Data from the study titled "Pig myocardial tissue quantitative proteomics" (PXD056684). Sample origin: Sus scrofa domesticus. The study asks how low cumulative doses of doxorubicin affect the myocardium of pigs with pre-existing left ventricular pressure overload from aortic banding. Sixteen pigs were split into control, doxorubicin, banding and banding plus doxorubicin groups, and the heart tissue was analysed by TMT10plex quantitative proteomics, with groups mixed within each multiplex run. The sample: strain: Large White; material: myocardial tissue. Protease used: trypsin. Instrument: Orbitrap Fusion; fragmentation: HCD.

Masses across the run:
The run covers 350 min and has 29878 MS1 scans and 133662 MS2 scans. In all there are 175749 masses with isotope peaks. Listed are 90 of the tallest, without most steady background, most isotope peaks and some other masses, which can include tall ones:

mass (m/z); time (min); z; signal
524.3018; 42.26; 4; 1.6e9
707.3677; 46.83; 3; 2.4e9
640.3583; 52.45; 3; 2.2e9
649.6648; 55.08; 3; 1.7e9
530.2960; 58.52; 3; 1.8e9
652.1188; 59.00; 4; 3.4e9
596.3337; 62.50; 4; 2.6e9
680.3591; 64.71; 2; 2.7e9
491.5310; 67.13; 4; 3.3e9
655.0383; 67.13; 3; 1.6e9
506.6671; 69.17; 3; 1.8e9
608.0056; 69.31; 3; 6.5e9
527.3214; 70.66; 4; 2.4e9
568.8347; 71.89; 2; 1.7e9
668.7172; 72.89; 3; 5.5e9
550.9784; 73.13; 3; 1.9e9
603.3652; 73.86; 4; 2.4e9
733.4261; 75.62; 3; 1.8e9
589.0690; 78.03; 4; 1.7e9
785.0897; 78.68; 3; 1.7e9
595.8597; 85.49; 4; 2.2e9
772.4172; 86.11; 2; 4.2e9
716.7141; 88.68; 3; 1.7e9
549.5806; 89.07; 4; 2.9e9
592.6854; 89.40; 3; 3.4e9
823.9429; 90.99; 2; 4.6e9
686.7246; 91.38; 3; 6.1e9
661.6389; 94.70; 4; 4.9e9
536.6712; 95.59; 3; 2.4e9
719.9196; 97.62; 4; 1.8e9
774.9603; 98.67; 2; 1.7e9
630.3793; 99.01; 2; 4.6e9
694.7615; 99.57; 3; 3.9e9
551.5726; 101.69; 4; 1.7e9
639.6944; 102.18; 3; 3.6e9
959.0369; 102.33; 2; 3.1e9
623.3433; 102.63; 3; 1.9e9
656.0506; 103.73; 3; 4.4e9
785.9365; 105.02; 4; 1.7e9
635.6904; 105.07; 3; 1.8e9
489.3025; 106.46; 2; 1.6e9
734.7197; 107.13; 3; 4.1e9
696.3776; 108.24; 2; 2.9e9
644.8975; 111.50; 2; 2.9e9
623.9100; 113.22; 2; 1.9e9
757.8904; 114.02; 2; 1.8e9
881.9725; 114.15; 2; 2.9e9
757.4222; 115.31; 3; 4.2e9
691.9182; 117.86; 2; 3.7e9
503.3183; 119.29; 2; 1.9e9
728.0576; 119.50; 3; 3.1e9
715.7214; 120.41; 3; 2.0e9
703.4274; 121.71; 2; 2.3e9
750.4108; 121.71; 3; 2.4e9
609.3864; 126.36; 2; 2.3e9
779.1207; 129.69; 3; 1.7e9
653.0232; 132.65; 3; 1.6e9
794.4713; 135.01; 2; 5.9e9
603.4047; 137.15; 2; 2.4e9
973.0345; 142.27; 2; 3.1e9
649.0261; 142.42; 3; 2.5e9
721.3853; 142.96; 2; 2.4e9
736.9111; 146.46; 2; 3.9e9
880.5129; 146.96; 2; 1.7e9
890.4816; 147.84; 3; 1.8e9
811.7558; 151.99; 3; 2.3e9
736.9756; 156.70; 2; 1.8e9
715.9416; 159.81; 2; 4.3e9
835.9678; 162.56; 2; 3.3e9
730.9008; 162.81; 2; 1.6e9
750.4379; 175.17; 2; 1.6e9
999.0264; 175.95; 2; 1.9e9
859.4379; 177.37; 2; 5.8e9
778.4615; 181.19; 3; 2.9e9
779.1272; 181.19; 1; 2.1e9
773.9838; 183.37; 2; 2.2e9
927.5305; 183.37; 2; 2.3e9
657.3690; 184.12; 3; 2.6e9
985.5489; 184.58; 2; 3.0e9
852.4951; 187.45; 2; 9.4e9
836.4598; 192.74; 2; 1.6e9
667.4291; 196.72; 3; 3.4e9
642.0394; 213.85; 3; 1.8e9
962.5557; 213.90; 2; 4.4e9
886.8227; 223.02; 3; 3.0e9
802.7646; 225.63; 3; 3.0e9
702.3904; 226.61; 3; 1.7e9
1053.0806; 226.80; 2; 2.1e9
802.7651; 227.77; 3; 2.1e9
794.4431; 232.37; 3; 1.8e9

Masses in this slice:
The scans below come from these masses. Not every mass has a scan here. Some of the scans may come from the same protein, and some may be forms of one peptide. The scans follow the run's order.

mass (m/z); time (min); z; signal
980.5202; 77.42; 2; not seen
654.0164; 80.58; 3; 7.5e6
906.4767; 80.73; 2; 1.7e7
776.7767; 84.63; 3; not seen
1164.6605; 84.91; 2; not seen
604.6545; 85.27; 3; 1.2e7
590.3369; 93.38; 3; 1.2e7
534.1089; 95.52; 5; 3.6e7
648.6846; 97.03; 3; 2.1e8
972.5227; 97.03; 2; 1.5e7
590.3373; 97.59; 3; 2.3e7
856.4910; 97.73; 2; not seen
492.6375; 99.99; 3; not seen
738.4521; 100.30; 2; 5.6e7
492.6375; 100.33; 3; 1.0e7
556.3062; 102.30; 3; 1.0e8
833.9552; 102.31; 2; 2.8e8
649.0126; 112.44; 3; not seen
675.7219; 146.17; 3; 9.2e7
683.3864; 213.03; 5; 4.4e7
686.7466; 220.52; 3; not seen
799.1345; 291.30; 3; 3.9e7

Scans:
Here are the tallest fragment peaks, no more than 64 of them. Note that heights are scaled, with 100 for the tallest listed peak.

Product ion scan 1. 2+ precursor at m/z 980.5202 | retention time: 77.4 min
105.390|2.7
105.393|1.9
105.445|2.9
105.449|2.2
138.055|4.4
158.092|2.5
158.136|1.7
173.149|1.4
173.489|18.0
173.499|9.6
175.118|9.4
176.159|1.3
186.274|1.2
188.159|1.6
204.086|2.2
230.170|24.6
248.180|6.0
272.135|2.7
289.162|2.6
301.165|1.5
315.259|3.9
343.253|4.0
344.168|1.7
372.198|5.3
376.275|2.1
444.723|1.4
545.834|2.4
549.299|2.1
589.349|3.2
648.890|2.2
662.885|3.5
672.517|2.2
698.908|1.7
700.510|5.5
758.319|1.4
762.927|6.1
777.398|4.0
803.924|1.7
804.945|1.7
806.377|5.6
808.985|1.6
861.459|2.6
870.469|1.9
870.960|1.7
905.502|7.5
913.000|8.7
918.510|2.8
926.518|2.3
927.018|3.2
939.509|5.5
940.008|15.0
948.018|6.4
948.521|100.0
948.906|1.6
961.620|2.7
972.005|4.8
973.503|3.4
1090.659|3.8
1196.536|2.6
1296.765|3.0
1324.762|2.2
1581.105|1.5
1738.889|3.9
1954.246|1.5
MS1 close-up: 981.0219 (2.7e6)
Proposed sequence: [+229.1629]-LK[+229.1629]FNESFAEM[+15.9949]NR
Confidence in the match: secure, 99%
Identified fragments: 948.521 (parent-CH4SO++), 230.170 (tag ion), 175.118 (y_1), 762.927 (b_9++), 806.377 (y_7-CH4SO), 700.510 (b_2), 372.198 (y_3-CH4SO), 972.005 (parent-NH3++), 343.253 (b_1), 315.259 (a_1), 1090.659 (b_5), 662.885 (b_7++), 589.349 (b_6++), 1296.765 (a_7), 961.620 (b_4), 272.135 (y_2-NH3), 289.162 (y_2), 1196.536 (y_10-CH4SO), 158.092 (y_1-NH3), 1324.762 (b_7), 672.517 (a_2)

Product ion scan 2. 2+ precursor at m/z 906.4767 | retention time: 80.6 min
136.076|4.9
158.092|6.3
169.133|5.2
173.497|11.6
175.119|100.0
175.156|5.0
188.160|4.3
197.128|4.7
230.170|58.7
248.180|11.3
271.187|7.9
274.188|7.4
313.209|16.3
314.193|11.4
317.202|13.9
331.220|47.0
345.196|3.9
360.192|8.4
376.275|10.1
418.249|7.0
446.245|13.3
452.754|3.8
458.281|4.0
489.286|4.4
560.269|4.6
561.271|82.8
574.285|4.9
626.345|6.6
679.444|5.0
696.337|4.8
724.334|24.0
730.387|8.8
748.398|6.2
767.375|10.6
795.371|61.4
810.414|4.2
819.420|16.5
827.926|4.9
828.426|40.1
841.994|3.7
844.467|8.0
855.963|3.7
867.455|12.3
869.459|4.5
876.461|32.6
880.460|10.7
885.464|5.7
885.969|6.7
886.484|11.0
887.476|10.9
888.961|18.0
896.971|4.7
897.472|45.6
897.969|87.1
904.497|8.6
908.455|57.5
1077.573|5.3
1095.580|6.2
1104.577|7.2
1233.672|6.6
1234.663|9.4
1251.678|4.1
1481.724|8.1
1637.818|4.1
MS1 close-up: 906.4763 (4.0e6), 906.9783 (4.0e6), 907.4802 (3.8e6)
Proposed sequence: [+229.1629]-SEDYALPVYVDRR
Confidence in the match: secure, 99%
Identified fragments: 175.119 (y_1), 897.969 (parent-NH3++), 561.271 (b_3), 795.371 (b_5), 230.170 (tag ion), 908.455 (b_6), 331.220 (y_2), 897.472 (parent-H2O++), 724.334 (b_4), 819.420 (b_12++), 313.209 (y_2-H2O), 317.202 (b_1), 446.245 (b_2), 314.193 (y_2-NH3), 886.484 (y_7-H2O), 887.476 (y_7-NH3), 880.460 (a_6), 767.375 (a_5), 1234.663 (y_10-NH3), 730.387 (int. PVYVDR), 904.497 (y_7), 360.192 (int. PVY), 1481.724 (b_11), 1104.577 (b_8), 418.249 (a_2), 626.345 (y_10++), 1233.672 (y_10-H2O), 158.092 (y_1-NH3), 169.133 (int. PV-CO), 136.076 (Imm-Y), 574.285 (int. PVYVD), 696.337 (a_4), 197.128 (int. PV), 810.414 (b_12-H2O++), 1251.678 (y_10), 452.754 (y_7++)

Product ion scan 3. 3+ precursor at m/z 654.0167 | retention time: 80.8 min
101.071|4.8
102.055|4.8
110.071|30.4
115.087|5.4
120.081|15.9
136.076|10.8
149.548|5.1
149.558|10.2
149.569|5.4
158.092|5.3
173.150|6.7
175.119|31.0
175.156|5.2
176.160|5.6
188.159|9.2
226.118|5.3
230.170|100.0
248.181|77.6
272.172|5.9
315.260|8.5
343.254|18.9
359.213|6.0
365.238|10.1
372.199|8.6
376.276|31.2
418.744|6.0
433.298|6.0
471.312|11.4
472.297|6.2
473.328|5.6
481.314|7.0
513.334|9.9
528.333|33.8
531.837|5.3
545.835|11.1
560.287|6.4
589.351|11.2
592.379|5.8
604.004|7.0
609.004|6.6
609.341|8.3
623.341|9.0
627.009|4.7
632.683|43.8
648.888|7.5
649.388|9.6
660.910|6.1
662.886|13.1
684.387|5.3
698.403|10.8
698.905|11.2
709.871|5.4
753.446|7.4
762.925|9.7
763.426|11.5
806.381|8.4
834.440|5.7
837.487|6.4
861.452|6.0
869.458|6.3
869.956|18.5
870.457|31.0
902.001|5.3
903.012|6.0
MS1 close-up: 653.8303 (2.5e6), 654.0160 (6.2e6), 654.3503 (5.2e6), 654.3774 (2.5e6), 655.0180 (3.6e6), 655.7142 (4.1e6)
The same neutral mass as scan 1, at another charge, but 3 min later. Shared peaks include scan 1's b_1, b_6++, b_7++, b_9++ and y_1.
Proposed sequence: [+229.1629]-LK[+229.1629]FNESFAEM[+15.9949]NR
Confidence in the match: secure, 99%
Identified fragments: 230.170 (tag ion), 632.683 (parent-CH4SO+++), 175.119 (y_1), 343.254 (b_1), 120.081 (Imm-F), 662.886 (b_7++), 763.426 (b_9++ isotope), 698.905 (b_8++ isotope), 589.351 (b_6++), 545.835 (b_5++), 698.403 (b_8++), 762.925 (b_9++), 372.199 (y_3-CH4SO), 315.260 (a_1), 806.381 (y_7-CH4SO), 481.314 (b_4++), 158.092 (y_1-NH3), 102.055 (Imm-E)

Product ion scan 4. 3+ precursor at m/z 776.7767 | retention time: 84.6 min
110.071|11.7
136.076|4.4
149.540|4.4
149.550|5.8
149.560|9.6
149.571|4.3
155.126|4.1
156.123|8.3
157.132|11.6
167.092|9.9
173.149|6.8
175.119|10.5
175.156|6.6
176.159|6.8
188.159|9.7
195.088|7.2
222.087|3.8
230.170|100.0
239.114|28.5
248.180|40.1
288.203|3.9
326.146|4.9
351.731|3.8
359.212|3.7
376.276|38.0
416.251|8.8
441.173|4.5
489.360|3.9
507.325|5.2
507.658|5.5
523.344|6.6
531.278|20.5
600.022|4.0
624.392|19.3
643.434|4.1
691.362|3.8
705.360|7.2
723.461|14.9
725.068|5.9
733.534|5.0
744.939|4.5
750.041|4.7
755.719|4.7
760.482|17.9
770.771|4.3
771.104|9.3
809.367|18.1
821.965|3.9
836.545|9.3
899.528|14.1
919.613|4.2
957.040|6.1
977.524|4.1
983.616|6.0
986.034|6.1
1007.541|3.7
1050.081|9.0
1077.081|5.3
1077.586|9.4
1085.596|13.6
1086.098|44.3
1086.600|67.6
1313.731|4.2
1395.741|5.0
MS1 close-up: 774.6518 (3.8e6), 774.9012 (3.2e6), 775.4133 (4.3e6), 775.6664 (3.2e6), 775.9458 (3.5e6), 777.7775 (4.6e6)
Proposed sequence: [+229.1629]-WDYDK[+229.1629]NEWK[+229.1629]K[+229.1629]
Confidence in the match: secure, 99%
Identified fragments: 230.170 (tag ion), 376.276 (y_1), 531.278 (b_2), 809.367 (b_4), 760.482 (y_6++), 899.528 (y_8++), 771.104 (parent-NH3+++), 416.251 (b_1), 705.360 (b_7++), 957.040 (y_9++), 733.534 (y_2), 136.076 (Imm-Y), 770.771 (parent-H2O+++), 919.613 (y_3), 600.022 (y_8+++)

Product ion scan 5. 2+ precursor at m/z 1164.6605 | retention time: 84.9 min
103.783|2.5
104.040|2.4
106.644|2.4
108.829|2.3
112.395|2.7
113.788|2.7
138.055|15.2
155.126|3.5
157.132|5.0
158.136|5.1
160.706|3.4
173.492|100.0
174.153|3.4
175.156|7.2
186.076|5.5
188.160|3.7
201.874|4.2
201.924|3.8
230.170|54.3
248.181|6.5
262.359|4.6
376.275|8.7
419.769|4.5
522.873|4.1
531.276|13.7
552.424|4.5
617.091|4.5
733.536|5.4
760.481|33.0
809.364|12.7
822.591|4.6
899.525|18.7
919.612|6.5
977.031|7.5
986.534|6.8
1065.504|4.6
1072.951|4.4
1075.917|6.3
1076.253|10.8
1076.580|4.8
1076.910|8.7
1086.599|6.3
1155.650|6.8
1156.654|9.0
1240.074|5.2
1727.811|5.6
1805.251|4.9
The same neutral mass as scan 4, at another charge and at about the same time. The peaks in common include scan 4's b_2, b_4, y_1, y_2, y_3, y_6++ and y_8++.
Proposed sequence: [+229.1629]-WDYDK[+229.1629]NEWK[+229.1629]K[+229.1629]
Confidence in the match: secure, 99%
Identified fragments: 230.170 (tag ion), 760.481 (y_6++), 899.525 (y_8++), 531.276 (b_2), 809.364 (b_4), 376.275 (y_1), 977.031 (b_9++), 1155.650 (parent-H2O++), 919.612 (y_3), 733.536 (y_2)

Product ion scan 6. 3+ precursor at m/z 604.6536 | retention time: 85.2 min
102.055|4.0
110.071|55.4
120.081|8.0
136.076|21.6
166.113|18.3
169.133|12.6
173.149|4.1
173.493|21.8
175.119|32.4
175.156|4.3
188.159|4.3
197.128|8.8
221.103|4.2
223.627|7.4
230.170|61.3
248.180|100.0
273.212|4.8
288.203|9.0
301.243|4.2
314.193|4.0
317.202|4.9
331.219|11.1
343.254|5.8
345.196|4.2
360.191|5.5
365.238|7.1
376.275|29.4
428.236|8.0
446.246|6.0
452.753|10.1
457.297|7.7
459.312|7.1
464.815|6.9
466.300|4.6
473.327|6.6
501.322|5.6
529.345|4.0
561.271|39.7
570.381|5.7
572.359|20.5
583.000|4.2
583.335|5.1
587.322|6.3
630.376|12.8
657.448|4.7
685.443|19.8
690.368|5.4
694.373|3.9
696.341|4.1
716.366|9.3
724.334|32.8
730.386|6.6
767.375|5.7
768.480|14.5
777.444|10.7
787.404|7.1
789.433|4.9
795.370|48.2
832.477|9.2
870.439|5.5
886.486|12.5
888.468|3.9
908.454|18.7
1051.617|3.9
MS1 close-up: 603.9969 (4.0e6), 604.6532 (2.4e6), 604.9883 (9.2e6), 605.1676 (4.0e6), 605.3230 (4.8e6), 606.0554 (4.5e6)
The same neutral mass as scan 2, in a different charge state, but 5 min later. Recurring here: that scan's b_2, b_3, b_4, b_5, b_6, y_1, y_2 and y_7++.
Proposed sequence: [+229.1629]-SEDYALPVYVDRR
Confidence in the match: secure, 99%
Identified fragments: 230.170 (tag ion), 795.370 (b_5), 561.271 (b_3), 724.334 (b_4), 175.119 (y_1), 136.076 (Imm-Y), 908.454 (b_6), 166.113 (y_2++), 886.486 (y_7-H2O), 331.219 (y_2), 452.753 (y_7++), 428.236 (b_2-H2O), 223.627 (y_3++), 730.386 (int. PVYVDR), 446.246 (b_2), 767.375 (a_5), 360.191 (int. PVY), 690.368 (y_5-H2O), 317.202 (b_1), 789.433 (y_6-H2O), 696.341 (a_4), 102.055 (Imm-E), 314.193 (y_2-NH3)

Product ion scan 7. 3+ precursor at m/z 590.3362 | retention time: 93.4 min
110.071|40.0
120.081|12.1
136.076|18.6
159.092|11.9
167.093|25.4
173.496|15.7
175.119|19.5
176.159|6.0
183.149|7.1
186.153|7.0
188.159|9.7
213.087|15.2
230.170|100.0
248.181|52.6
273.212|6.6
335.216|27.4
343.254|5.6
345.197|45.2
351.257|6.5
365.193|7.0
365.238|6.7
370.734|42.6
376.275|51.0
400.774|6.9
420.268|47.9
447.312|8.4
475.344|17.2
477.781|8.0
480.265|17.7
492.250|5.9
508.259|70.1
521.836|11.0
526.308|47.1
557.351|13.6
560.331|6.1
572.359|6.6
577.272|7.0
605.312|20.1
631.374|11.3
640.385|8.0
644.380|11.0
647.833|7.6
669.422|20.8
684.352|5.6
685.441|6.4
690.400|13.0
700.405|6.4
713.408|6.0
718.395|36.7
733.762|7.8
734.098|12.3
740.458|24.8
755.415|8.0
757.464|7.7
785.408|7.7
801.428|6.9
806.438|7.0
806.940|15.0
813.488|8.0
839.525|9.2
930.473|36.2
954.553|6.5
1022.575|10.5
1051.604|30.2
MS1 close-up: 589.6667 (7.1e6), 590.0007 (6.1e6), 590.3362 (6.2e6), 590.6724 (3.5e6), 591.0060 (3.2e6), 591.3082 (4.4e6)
Proposed sequence: [+229.1629]-DYPLPDVAH[+57.0215]VK[+229.1629]
Confidence in the match: probable, 90%
Identified fragments: 230.170 (tag ion), 508.259 (b_2), 376.275 (y_1), 420.268 (y_5++), 526.308 (y_7++), 345.197 (b_1), 370.734 (y_4++), 110.071 (Imm-H), 718.395 (b_4), 930.473 (b_6), 1051.604 (y_7), 335.216 (y_3++), 740.458 (y_4), 669.422 (y_3), 605.312 (b_3), 136.076 (Imm-Y), 480.265 (a_2), 475.344 (y_2), 213.087 (int. PD), 690.400 (a_4), 631.374 (y_9++), 839.525 (y_5), 477.781 (y_6++), 647.833 (b_9++), 365.193 (int. VAH[+57.0215]), 577.272 (int. PDVAH[+57.0215]), 954.553 (y_6)

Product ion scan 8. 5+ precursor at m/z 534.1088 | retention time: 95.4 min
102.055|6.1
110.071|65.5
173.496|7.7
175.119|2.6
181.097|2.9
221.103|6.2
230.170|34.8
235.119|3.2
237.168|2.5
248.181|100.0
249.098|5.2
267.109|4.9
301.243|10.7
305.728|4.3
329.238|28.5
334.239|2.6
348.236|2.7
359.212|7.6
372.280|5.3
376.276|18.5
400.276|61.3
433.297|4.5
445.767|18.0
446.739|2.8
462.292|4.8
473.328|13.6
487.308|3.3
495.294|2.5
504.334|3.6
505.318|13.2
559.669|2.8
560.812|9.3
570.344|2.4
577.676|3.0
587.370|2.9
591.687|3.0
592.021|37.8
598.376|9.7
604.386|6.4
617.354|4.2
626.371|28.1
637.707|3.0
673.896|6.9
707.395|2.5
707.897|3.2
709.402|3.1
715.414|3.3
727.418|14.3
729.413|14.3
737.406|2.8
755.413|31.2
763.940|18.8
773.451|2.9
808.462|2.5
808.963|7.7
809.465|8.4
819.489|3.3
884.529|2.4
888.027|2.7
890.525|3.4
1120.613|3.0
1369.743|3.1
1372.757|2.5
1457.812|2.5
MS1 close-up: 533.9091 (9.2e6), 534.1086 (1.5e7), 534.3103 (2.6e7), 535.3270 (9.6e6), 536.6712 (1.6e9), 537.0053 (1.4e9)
Proposed sequence: [+229.1629]-LEHAHK[+229.1629]VC[+57.0215]LAETC[+57.0215]ILGK[+229.1629]
Confidence in the match: uncertain, 40%
Identified fragments: 110.071 (Imm-H), 230.170 (tag ion), 376.276 (y_1), 560.812 (y_8++), 809.465 (b_10++), 102.055 (Imm-E), 433.297 (y_2), 617.354 (y_9++), 819.489 (y_5), 1120.613 (y_8)

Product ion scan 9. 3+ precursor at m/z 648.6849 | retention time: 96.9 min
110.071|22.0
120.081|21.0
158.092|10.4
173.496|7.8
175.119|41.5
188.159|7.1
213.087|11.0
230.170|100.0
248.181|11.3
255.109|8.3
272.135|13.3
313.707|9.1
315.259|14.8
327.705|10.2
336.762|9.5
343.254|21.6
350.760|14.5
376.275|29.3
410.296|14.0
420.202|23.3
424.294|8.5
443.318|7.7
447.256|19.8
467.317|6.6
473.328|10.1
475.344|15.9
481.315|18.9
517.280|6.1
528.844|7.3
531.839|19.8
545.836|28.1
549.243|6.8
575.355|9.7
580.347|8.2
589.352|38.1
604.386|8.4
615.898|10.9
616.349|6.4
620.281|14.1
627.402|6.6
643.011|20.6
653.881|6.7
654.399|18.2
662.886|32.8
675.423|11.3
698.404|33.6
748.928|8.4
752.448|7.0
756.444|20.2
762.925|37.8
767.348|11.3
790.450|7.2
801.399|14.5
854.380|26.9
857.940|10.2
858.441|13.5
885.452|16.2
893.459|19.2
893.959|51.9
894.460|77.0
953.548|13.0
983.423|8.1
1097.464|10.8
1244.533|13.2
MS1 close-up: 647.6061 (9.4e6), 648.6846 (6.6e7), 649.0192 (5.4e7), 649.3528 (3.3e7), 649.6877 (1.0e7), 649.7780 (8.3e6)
Against scan 1, the neutral mass is about 15.99 Da lighter. Shared peaks include scan 1's b_1, b_6++, b_7++, b_9++ and y_1.
Proposed sequence: [+229.1629]-LK[+229.1629]FNESFAEMNR
Confidence in the match: secure, 99%
Identified fragments: 230.170 (tag ion), 175.119 (y_1), 589.352 (b_6++), 762.925 (b_9++), 698.404 (b_8++), 662.886 (b_7++), 545.836 (b_5++), 854.380 (y_7), 420.202 (y_3), 343.254 (b_1), 120.081 (Imm-F), 643.011 (parent-NH3+++), 481.315 (b_4++), 315.259 (a_1), 801.399 (y_11++), 350.760 (b_2++), 620.281 (y_5), 272.135 (y_2-NH3), 1244.533 (y_10), 767.348 (y_6), 1097.464 (y_9), 158.092 (y_1-NH3), 424.294 (b_3++), 580.347 (b_6-H2O++), 983.423 (y_8), 549.243 (y_4), 653.881 (b_7-H2O++)

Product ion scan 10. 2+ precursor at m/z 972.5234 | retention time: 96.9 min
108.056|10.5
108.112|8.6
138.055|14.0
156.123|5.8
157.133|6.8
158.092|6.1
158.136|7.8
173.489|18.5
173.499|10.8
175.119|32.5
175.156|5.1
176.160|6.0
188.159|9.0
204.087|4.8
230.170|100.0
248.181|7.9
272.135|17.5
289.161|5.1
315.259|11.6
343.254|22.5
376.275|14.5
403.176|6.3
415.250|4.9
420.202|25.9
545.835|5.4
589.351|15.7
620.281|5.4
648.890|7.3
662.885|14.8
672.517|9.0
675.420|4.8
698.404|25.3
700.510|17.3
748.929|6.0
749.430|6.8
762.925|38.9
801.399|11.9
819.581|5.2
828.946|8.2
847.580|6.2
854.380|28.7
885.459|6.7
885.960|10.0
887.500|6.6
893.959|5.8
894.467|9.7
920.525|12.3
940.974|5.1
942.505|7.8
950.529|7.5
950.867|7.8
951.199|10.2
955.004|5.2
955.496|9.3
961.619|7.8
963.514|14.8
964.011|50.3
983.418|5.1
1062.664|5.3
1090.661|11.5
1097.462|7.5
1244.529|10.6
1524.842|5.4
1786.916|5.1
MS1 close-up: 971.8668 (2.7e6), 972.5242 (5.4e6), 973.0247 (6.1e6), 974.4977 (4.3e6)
Same neutral mass as scan 9, at another charge and at about the same time. Recurring here: that scan's y_1, y_3, y_5, y_7, y_8, y_9, y_10 and y_11++.
Proposed sequence: [+229.1629]-LK[+229.1629]FNESFAEMNR
Confidence in the match: secure, 99%
Identified fragments: 230.170 (tag ion), 964.011 (parent-NH3++), 762.925 (b_9++), 175.119 (y_1), 854.380 (y_7), 420.202 (y_3), 698.404 (b_8++), 343.254 (b_1), 272.135 (y_2-NH3), 700.510 (b_2), 589.351 (b_6++), 662.885 (b_7++), 963.514 (parent-H2O++), 801.399 (y_11++), 315.259 (a_1), 1090.661 (b_5), 1244.529 (y_10), 885.960 (b_11++ isotope), 672.517 (a_2), 961.619 (b_4), 1097.462 (y_9), 885.459 (b_11++), 403.176 (y_3-NH3), 847.580 (b_3), 158.092 (y_1-NH3), 1524.842 (b_9), 620.281 (y_5), 1062.664 (a_5), 819.581 (a_3), 983.418 (y_8), 289.161 (y_2)

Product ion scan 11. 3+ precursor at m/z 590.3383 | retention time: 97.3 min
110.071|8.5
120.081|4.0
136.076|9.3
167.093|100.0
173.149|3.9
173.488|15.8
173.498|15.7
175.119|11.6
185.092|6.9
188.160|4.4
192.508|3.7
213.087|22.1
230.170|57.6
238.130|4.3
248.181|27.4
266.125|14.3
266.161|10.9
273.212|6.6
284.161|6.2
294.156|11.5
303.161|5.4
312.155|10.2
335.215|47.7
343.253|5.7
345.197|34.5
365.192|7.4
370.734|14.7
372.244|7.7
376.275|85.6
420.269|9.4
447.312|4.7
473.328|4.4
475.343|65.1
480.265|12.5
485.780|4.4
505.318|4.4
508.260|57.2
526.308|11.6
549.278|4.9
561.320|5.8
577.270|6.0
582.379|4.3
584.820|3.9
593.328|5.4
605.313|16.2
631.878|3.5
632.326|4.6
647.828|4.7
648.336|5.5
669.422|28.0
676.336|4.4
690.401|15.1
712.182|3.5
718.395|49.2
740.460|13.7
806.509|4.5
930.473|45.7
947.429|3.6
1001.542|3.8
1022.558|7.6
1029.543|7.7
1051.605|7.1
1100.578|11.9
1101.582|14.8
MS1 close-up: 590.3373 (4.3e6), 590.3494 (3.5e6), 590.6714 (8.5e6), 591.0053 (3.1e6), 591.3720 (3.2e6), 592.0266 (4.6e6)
Same precursor as scan 7, but 4 min later. Shared peaks include that scan's y_2, y_3, y_3++, y_4, y_4++, y_5++, y_7 and y_7++.
Proposed sequence: [+229.1629]-DYPLPDVAH[+57.0215]VK[+229.1629]
Confidence in the match: probable, 90%
Identified fragments: 376.275 (y_1), 475.343 (y_2), 230.170 (tag ion), 508.260 (b_2), 718.395 (b_4), 335.215 (y_3++), 930.473 (b_6), 345.197 (b_1), 669.422 (y_3), 213.087 (int. PD), 605.313 (b_3), 690.401 (a_4), 1101.582 (b_8 isotope), 370.734 (y_4++), 266.125 (int. AH[+57.0215]), 740.460 (y_4), 480.265 (a_2), 1100.578 (b_8), 526.308 (y_7++), 294.156 (int. H[+57.0215]V), 266.161 (int. H[+57.0215]V-CO), 312.155 (int. PDV), 420.269 (y_5++), 136.076 (Imm-Y), 110.071 (Imm-H), 1029.543 (b_7), 365.192 (int. VAH[+57.0215]), 1051.605 (y_7), 185.092 (int. PD-CO), 577.270 (int. PDVAH[+57.0215]), 648.336 (b_9++ isotope), 593.328 (int. PLPDVA), 647.828 (b_9++), 676.336 (int. PDVAH[+57.0215]V), 238.130 (int. AH[+57.0215]-CO), 1001.542 (a_7)

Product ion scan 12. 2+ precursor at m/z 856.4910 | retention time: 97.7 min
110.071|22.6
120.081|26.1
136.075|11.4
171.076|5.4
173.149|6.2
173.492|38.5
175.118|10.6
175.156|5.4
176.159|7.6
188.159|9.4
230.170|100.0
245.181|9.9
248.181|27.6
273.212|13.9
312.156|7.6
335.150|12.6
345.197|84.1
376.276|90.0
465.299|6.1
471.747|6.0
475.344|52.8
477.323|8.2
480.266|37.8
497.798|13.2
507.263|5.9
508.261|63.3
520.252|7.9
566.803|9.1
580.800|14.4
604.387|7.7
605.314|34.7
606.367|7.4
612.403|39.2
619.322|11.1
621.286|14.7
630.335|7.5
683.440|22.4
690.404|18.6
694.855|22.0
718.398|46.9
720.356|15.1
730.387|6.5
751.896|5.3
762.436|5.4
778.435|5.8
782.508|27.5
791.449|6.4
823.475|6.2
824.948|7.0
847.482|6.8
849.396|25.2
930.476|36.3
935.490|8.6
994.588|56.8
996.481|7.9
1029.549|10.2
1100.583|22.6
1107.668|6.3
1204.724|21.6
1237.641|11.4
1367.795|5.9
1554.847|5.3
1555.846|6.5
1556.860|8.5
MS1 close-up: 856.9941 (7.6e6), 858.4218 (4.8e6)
Compared with scan 7, the neutral mass is about 57.02 Da lighter. The peaks in common include scan 7's b_1, b_2, b_3, b_4, b_6, y_1 and y_2. Moved by the same mass, divided by the ion's charge: that scan's b_9++ to 619.322, y_3 to 612.403, y_4 to 683.440, y_5 to 782.508, y_7 to 994.588.
Proposed sequence: [+229.1629]-DYPLPDVAHVK[+229.1629]
Confidence in the match: secure, 99%
Identified fragments: 230.170 (tag ion), 376.276 (y_1), 345.197 (b_1), 508.261 (b_2), 994.588 (y_7), 475.344 (y_2), 718.398 (b_4), 612.403 (y_3), 480.266 (a_2), 930.476 (b_6), 605.314 (b_3), 782.508 (y_5), 1100.583 (b_8), 110.071 (Imm-H), 683.440 (y_4), 1204.724 (y_9), 690.404 (a_4), 497.798 (y_7++), 136.075 (Imm-Y), 1237.641 (b_9), 619.322 (b_9++), 1029.549 (b_7), 520.252 (int. PDVAH), 312.156 (int. PDV), 847.482 (parent-H2O++), 1107.668 (y_8), 1367.795 (y_10)

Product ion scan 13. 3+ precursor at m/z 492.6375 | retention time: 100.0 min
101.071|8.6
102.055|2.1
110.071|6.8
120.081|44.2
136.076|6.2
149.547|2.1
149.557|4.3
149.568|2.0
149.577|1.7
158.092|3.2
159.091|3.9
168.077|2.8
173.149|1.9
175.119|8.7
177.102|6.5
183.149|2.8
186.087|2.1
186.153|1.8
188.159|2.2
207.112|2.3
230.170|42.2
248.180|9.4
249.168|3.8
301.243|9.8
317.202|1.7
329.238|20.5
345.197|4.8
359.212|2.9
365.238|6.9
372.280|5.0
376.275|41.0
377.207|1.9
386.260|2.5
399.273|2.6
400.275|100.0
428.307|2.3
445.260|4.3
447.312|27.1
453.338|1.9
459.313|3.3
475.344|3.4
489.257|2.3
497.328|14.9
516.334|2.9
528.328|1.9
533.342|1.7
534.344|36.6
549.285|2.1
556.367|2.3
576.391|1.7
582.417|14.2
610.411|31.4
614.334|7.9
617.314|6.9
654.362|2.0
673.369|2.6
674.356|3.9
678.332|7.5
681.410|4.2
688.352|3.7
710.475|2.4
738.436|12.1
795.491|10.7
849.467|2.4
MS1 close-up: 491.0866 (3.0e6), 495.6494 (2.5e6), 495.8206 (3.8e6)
Proposed sequence: [+229.1629]-VAPIQGFSAK[+229.1629]
Confidence in the match: secure, 99%
Identified fragments: 400.275 (b_2), 120.081 (Imm-F), 230.170 (tag ion), 376.275 (y_1), 534.344 (y_3), 610.411 (b_4), 447.312 (y_2), 329.238 (b_1), 497.328 (b_3), 582.417 (a_4), 738.436 (y_5), 795.491 (b_6), 301.243 (a_1), 101.071 (Imm-Q), 372.280 (a_2), 681.410 (y_4), 158.092 (int. QG-CO), 516.334 (y_3-H2O), 849.467 (y_6-NH3), 186.087 (int. QG)

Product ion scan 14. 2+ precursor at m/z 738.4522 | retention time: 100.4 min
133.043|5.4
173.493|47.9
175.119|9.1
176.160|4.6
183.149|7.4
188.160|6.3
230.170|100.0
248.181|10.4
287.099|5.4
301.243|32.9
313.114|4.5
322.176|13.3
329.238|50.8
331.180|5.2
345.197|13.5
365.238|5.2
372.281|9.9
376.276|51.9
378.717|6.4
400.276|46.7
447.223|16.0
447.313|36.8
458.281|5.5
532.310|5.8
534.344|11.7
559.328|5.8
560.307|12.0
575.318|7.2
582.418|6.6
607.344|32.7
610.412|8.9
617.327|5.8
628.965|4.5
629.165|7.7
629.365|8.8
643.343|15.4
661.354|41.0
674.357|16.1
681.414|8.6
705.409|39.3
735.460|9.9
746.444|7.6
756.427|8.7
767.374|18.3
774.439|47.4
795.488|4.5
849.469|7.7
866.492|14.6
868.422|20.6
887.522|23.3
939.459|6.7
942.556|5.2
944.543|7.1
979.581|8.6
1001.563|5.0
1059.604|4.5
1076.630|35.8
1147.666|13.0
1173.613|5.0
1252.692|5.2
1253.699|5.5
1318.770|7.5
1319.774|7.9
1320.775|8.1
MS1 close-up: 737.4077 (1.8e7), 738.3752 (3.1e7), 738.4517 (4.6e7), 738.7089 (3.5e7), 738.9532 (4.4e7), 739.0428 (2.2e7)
Same neutral mass as scan 13, at another charge and at about the same time. Recurring here: scan 13's b_1, b_2, b_4, b_6, y_1, y_2, y_3 and y_4.
Proposed sequence: [+229.1629]-VAPIQGFSAK[+229.1629]
Confidence in the match: secure, 99%
Identified fragments: 230.170 (tag ion), 376.276 (y_1), 329.238 (b_1), 400.276 (b_2), 447.313 (y_2), 1076.630 (y_8), 301.243 (a_1), 866.492 (y_6), 1147.666 (y_9), 534.344 (y_3), 372.281 (a_2), 610.412 (b_4), 681.414 (y_4), 979.581 (y_7), 849.469 (y_6-NH3), 582.418 (a_4), 942.556 (b_7), 795.488 (b_6), 1059.604 (y_8-NH3)
Further peaks fit a co-eluting peptide: [+229.1629]-GC[+57.0215]ITIIGGGDTATC[+57.0215]C[+57.0215]AK[+229.1629] (3+, m/z 738.37): 447.223 (b_2), 560.307 (b_3), 607.344 (y_3), 661.354 (b_4), 767.374 (y_4), 774.439 (b_5), 868.422 (y_5), 887.522 (b_6), 939.459 (y_6), 944.543 (b_7), 1001.563 (b_8), 1173.613 (b_10)

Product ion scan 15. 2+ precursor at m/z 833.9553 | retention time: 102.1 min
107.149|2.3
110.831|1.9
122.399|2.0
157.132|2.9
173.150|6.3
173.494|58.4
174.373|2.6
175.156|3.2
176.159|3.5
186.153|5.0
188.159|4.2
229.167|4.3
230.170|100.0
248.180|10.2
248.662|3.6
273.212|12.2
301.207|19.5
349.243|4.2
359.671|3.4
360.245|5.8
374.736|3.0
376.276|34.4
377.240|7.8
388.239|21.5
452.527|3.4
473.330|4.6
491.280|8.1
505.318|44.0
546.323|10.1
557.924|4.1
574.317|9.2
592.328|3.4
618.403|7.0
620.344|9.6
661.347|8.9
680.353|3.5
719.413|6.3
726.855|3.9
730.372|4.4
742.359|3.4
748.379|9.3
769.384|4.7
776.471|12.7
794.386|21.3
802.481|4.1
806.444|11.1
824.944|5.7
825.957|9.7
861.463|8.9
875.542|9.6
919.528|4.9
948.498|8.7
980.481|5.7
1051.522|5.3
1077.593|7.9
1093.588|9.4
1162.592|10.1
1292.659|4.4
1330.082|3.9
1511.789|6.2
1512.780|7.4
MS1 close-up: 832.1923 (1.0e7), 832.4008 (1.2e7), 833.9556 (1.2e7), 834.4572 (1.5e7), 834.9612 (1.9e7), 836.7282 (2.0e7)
Proposed sequence: [+229.1629]-ASWSSLSVDEK[+229.1629]
Confidence in the match: secure, 99%
Identified fragments: 230.170 (tag ion), 505.318 (y_2), 376.276 (y_1), 388.239 (b_2), 301.207 (b_1), 273.212 (a_1), 806.444 (y_5), 1162.592 (b_9), 546.323 (a_3), 620.344 (y_3), 1093.588 (y_8), 748.379 (b_5), 574.317 (b_3), 861.463 (b_6), 661.347 (b_4), 948.498 (b_7), 719.413 (y_4), 360.245 (a_2), 824.944 (parent-H2O++), 919.528 (y_6), 730.372 (b_5-H2O)

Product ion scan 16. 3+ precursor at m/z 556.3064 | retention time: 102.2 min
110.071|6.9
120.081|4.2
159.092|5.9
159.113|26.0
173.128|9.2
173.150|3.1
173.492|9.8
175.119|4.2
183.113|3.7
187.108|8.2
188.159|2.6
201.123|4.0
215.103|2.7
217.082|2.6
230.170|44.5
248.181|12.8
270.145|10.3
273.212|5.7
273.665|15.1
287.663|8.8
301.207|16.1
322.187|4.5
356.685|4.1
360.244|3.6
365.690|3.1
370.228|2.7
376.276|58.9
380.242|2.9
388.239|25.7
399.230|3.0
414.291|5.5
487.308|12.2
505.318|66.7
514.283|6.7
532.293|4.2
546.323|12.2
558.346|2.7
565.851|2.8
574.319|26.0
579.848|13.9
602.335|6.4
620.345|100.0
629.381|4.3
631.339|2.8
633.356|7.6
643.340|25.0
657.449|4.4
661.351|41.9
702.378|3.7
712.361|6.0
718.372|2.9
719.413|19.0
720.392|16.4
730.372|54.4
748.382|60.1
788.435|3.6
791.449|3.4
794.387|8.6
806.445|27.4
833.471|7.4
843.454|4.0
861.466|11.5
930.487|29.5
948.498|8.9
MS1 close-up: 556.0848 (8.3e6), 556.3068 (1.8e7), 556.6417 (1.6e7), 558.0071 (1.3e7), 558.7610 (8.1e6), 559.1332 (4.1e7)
Same neutral mass as scan 15, at another charge and at about the same time. The peaks in common include that scan's b_5, b_6, b_7, y_1, y_2, y_3, y_4 and y_5.
Proposed sequence: [+229.1629]-ASWSSLSVDEK[+229.1629]
Confidence in the match: secure, 99%
Identified fragments: 620.345 (y_3), 505.318 (y_2), 748.382 (b_5), 376.276 (y_1), 730.372 (b_5-H2O), 230.170 (tag ion), 661.351 (b_4), 930.487 (b_7-H2O), 806.445 (y_5), 574.319 (b_3), 159.113 (int. SV-CO), 388.239 (b_2), 643.340 (b_4-H2O), 719.413 (y_4), 720.392 (a_5), 301.207 (b_1), 546.323 (a_3), 487.308 (y_2-H2O), 861.466 (b_6), 173.128 (int. SL-CO), 948.498 (b_7), 187.108 (int. SV), 633.356 (a_4), 833.471 (a_6), 602.335 (y_3-H2O), 159.092 (Imm-W), 273.212 (a_1), 843.454 (b_6-H2O), 201.123 (int. SL), 183.113 (int. SL-H2O), 788.435 (y_5-H2O), 360.244 (a_2), 631.339 (y_9-H2O++), 215.103 (int. VD), 370.228 (b_2-H2O)

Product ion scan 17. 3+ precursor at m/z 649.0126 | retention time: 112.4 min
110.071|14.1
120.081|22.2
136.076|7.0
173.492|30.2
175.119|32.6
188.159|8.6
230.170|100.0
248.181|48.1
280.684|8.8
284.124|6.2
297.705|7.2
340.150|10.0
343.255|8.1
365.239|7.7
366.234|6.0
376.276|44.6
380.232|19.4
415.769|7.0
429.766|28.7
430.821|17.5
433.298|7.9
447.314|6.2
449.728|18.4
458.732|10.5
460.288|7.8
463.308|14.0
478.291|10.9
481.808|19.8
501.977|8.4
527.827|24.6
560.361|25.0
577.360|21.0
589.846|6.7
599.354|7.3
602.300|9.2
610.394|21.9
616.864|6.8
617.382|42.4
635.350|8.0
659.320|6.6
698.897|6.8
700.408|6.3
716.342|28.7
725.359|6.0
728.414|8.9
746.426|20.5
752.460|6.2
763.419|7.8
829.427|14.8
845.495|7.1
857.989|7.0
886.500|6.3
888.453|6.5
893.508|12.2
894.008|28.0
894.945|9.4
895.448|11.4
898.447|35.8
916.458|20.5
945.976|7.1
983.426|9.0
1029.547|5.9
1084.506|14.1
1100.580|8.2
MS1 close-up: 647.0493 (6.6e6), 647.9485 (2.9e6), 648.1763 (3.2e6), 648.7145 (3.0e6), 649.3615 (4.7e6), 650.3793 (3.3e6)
Compared with scan 9, this peptide measures about 0.98 Da heavier. Shared peaks include scan 9's b_1, y_1 and y_8. Shifted by that mass, divided by the ion's charge: scan 9's b_4++ to 481.808, b_6++ to 589.846, b_8++ to 698.897, b_9++ to 763.419.
Proposed sequence: [+229.1629]-LK[+229.1629]FN[+0.9840]ESFAEMNR
Confidence in the match: uncertain, 60%
Identified fragments: 230.170 (tag ion), 175.119 (y_1), 120.081 (Imm-F), 481.808 (b_4++), 983.426 (y_8), 343.255 (b_1), 763.419 (b_9++), 698.897 (b_8++), 589.846 (b_6++)

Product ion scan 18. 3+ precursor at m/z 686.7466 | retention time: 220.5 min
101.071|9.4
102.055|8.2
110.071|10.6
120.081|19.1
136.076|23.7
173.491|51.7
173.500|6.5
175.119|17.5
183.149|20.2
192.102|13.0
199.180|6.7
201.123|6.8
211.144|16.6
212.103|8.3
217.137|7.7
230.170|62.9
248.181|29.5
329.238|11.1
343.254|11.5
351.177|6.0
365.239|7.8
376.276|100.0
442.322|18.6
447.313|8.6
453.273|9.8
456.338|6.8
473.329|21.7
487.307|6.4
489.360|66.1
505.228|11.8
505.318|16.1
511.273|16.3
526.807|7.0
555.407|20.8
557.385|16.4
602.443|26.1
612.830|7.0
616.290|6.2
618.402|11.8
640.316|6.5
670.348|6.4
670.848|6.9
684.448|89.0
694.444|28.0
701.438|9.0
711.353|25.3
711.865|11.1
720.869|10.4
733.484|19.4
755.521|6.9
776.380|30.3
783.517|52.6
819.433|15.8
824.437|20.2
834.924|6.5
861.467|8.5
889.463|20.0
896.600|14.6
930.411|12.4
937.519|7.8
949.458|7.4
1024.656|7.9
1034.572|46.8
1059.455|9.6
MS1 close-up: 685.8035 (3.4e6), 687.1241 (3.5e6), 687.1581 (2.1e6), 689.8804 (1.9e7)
Proposed sequence: [+229.1629]-VLIEVLQPLIAEHQAR
Confidence in the match: secure, 99%
Identified fragments: 684.448 (b_4), 230.170 (tag ion), 783.517 (b_5), 1034.572 (y_9), 711.353 (y_6), 555.407 (b_3), 824.437 (y_7), 442.322 (b_2), 175.119 (y_1), 511.273 (y_4), 896.600 (b_6), 329.238 (b_1), 110.071 (Imm-H), 101.071 (Imm-Q), 102.055 (Imm-E), 1024.656 (b_7), 937.519 (y_8), 755.521 (a_5), 640.316 (y_5)

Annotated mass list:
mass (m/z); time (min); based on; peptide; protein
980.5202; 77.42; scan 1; [+229.1629]-LK[+229.1629]FNESFAEM[+15.9949]NR; COX4I1
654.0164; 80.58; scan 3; [+229.1629]-LK[+229.1629]FNESFAEM[+15.9949]NR; COX4I1
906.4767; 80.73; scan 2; [+229.1629]-SEDYALPVYVDRR; COX4I1
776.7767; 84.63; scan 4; [+229.1629]-WDYDK[+229.1629]NEWK[+229.1629]K[+229.1629]; COX4I1
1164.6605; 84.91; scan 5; [+229.1629]-WDYDK[+229.1629]NEWK[+229.1629]K[+229.1629]; COX4I1
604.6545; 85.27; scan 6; [+229.1629]-SEDYALPVYVDRR; COX4I1
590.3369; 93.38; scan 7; [+229.1629]-DYPLPDVAH[+57.0215]VK[+229.1629]; COX4I1
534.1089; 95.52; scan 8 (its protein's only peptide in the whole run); [+229.1629]-LEHAHK[+229.1629]VC[+57.0215]LAETC[+57.0215]ILGK[+229.1629] (only a guess); Coiled-coil domain containing 30 (A0A8D1VVT0), if the peptide is right (rests on one peptide)
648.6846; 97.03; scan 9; [+229.1629]-LK[+229.1629]FNESFAEMNR; COX4I1
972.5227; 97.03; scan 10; [+229.1629]-LK[+229.1629]FNESFAEMNR; COX4I1
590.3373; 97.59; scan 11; [+229.1629]-DYPLPDVAH[+57.0215]VK[+229.1629]; COX4I1
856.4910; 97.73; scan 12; [+229.1629]-DYPLPDVAHVK[+229.1629]; COX4I1
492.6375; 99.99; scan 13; [+229.1629]-VAPIQGFSAK[+229.1629]; COX4I1
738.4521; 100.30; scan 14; [+229.1629]-VAPIQGFSAK[+229.1629]; COX4I1
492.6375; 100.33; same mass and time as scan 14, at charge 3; [+229.1629]-VAPIQGFSAK[+229.1629]; COX4I1
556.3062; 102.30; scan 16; [+229.1629]-ASWSSLSVDEK[+229.1629]; a variant or close relative of COX4I1
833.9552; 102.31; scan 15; [+229.1629]-ASWSSLSVDEK[+229.1629]; a variant or close relative of COX4I1
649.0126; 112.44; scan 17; [+229.1629]-LK[+229.1629]FN[+0.9840]ESFAEMNR (uncertain); COX4I1, if the peptide is right
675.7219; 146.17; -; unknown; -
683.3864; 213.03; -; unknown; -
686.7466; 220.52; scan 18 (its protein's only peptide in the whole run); [+229.1629]-VLIEVLQPLIAEHQAR; Tryptophan--tRNA ligase, cytoplasmic (A0A8D0URJ8) (rests on one peptide)
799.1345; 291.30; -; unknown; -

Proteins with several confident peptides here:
- Scans 1, 2, 3, 4, 5, 6, 7, 9, 10, 11, 12, 13, 14, 15 and 16: 6 peptides of Cytochrome c oxidase subunit 4 (COX4I1, A0A5G2QPD2) or of its close relatives. Scan 17 may belong here too.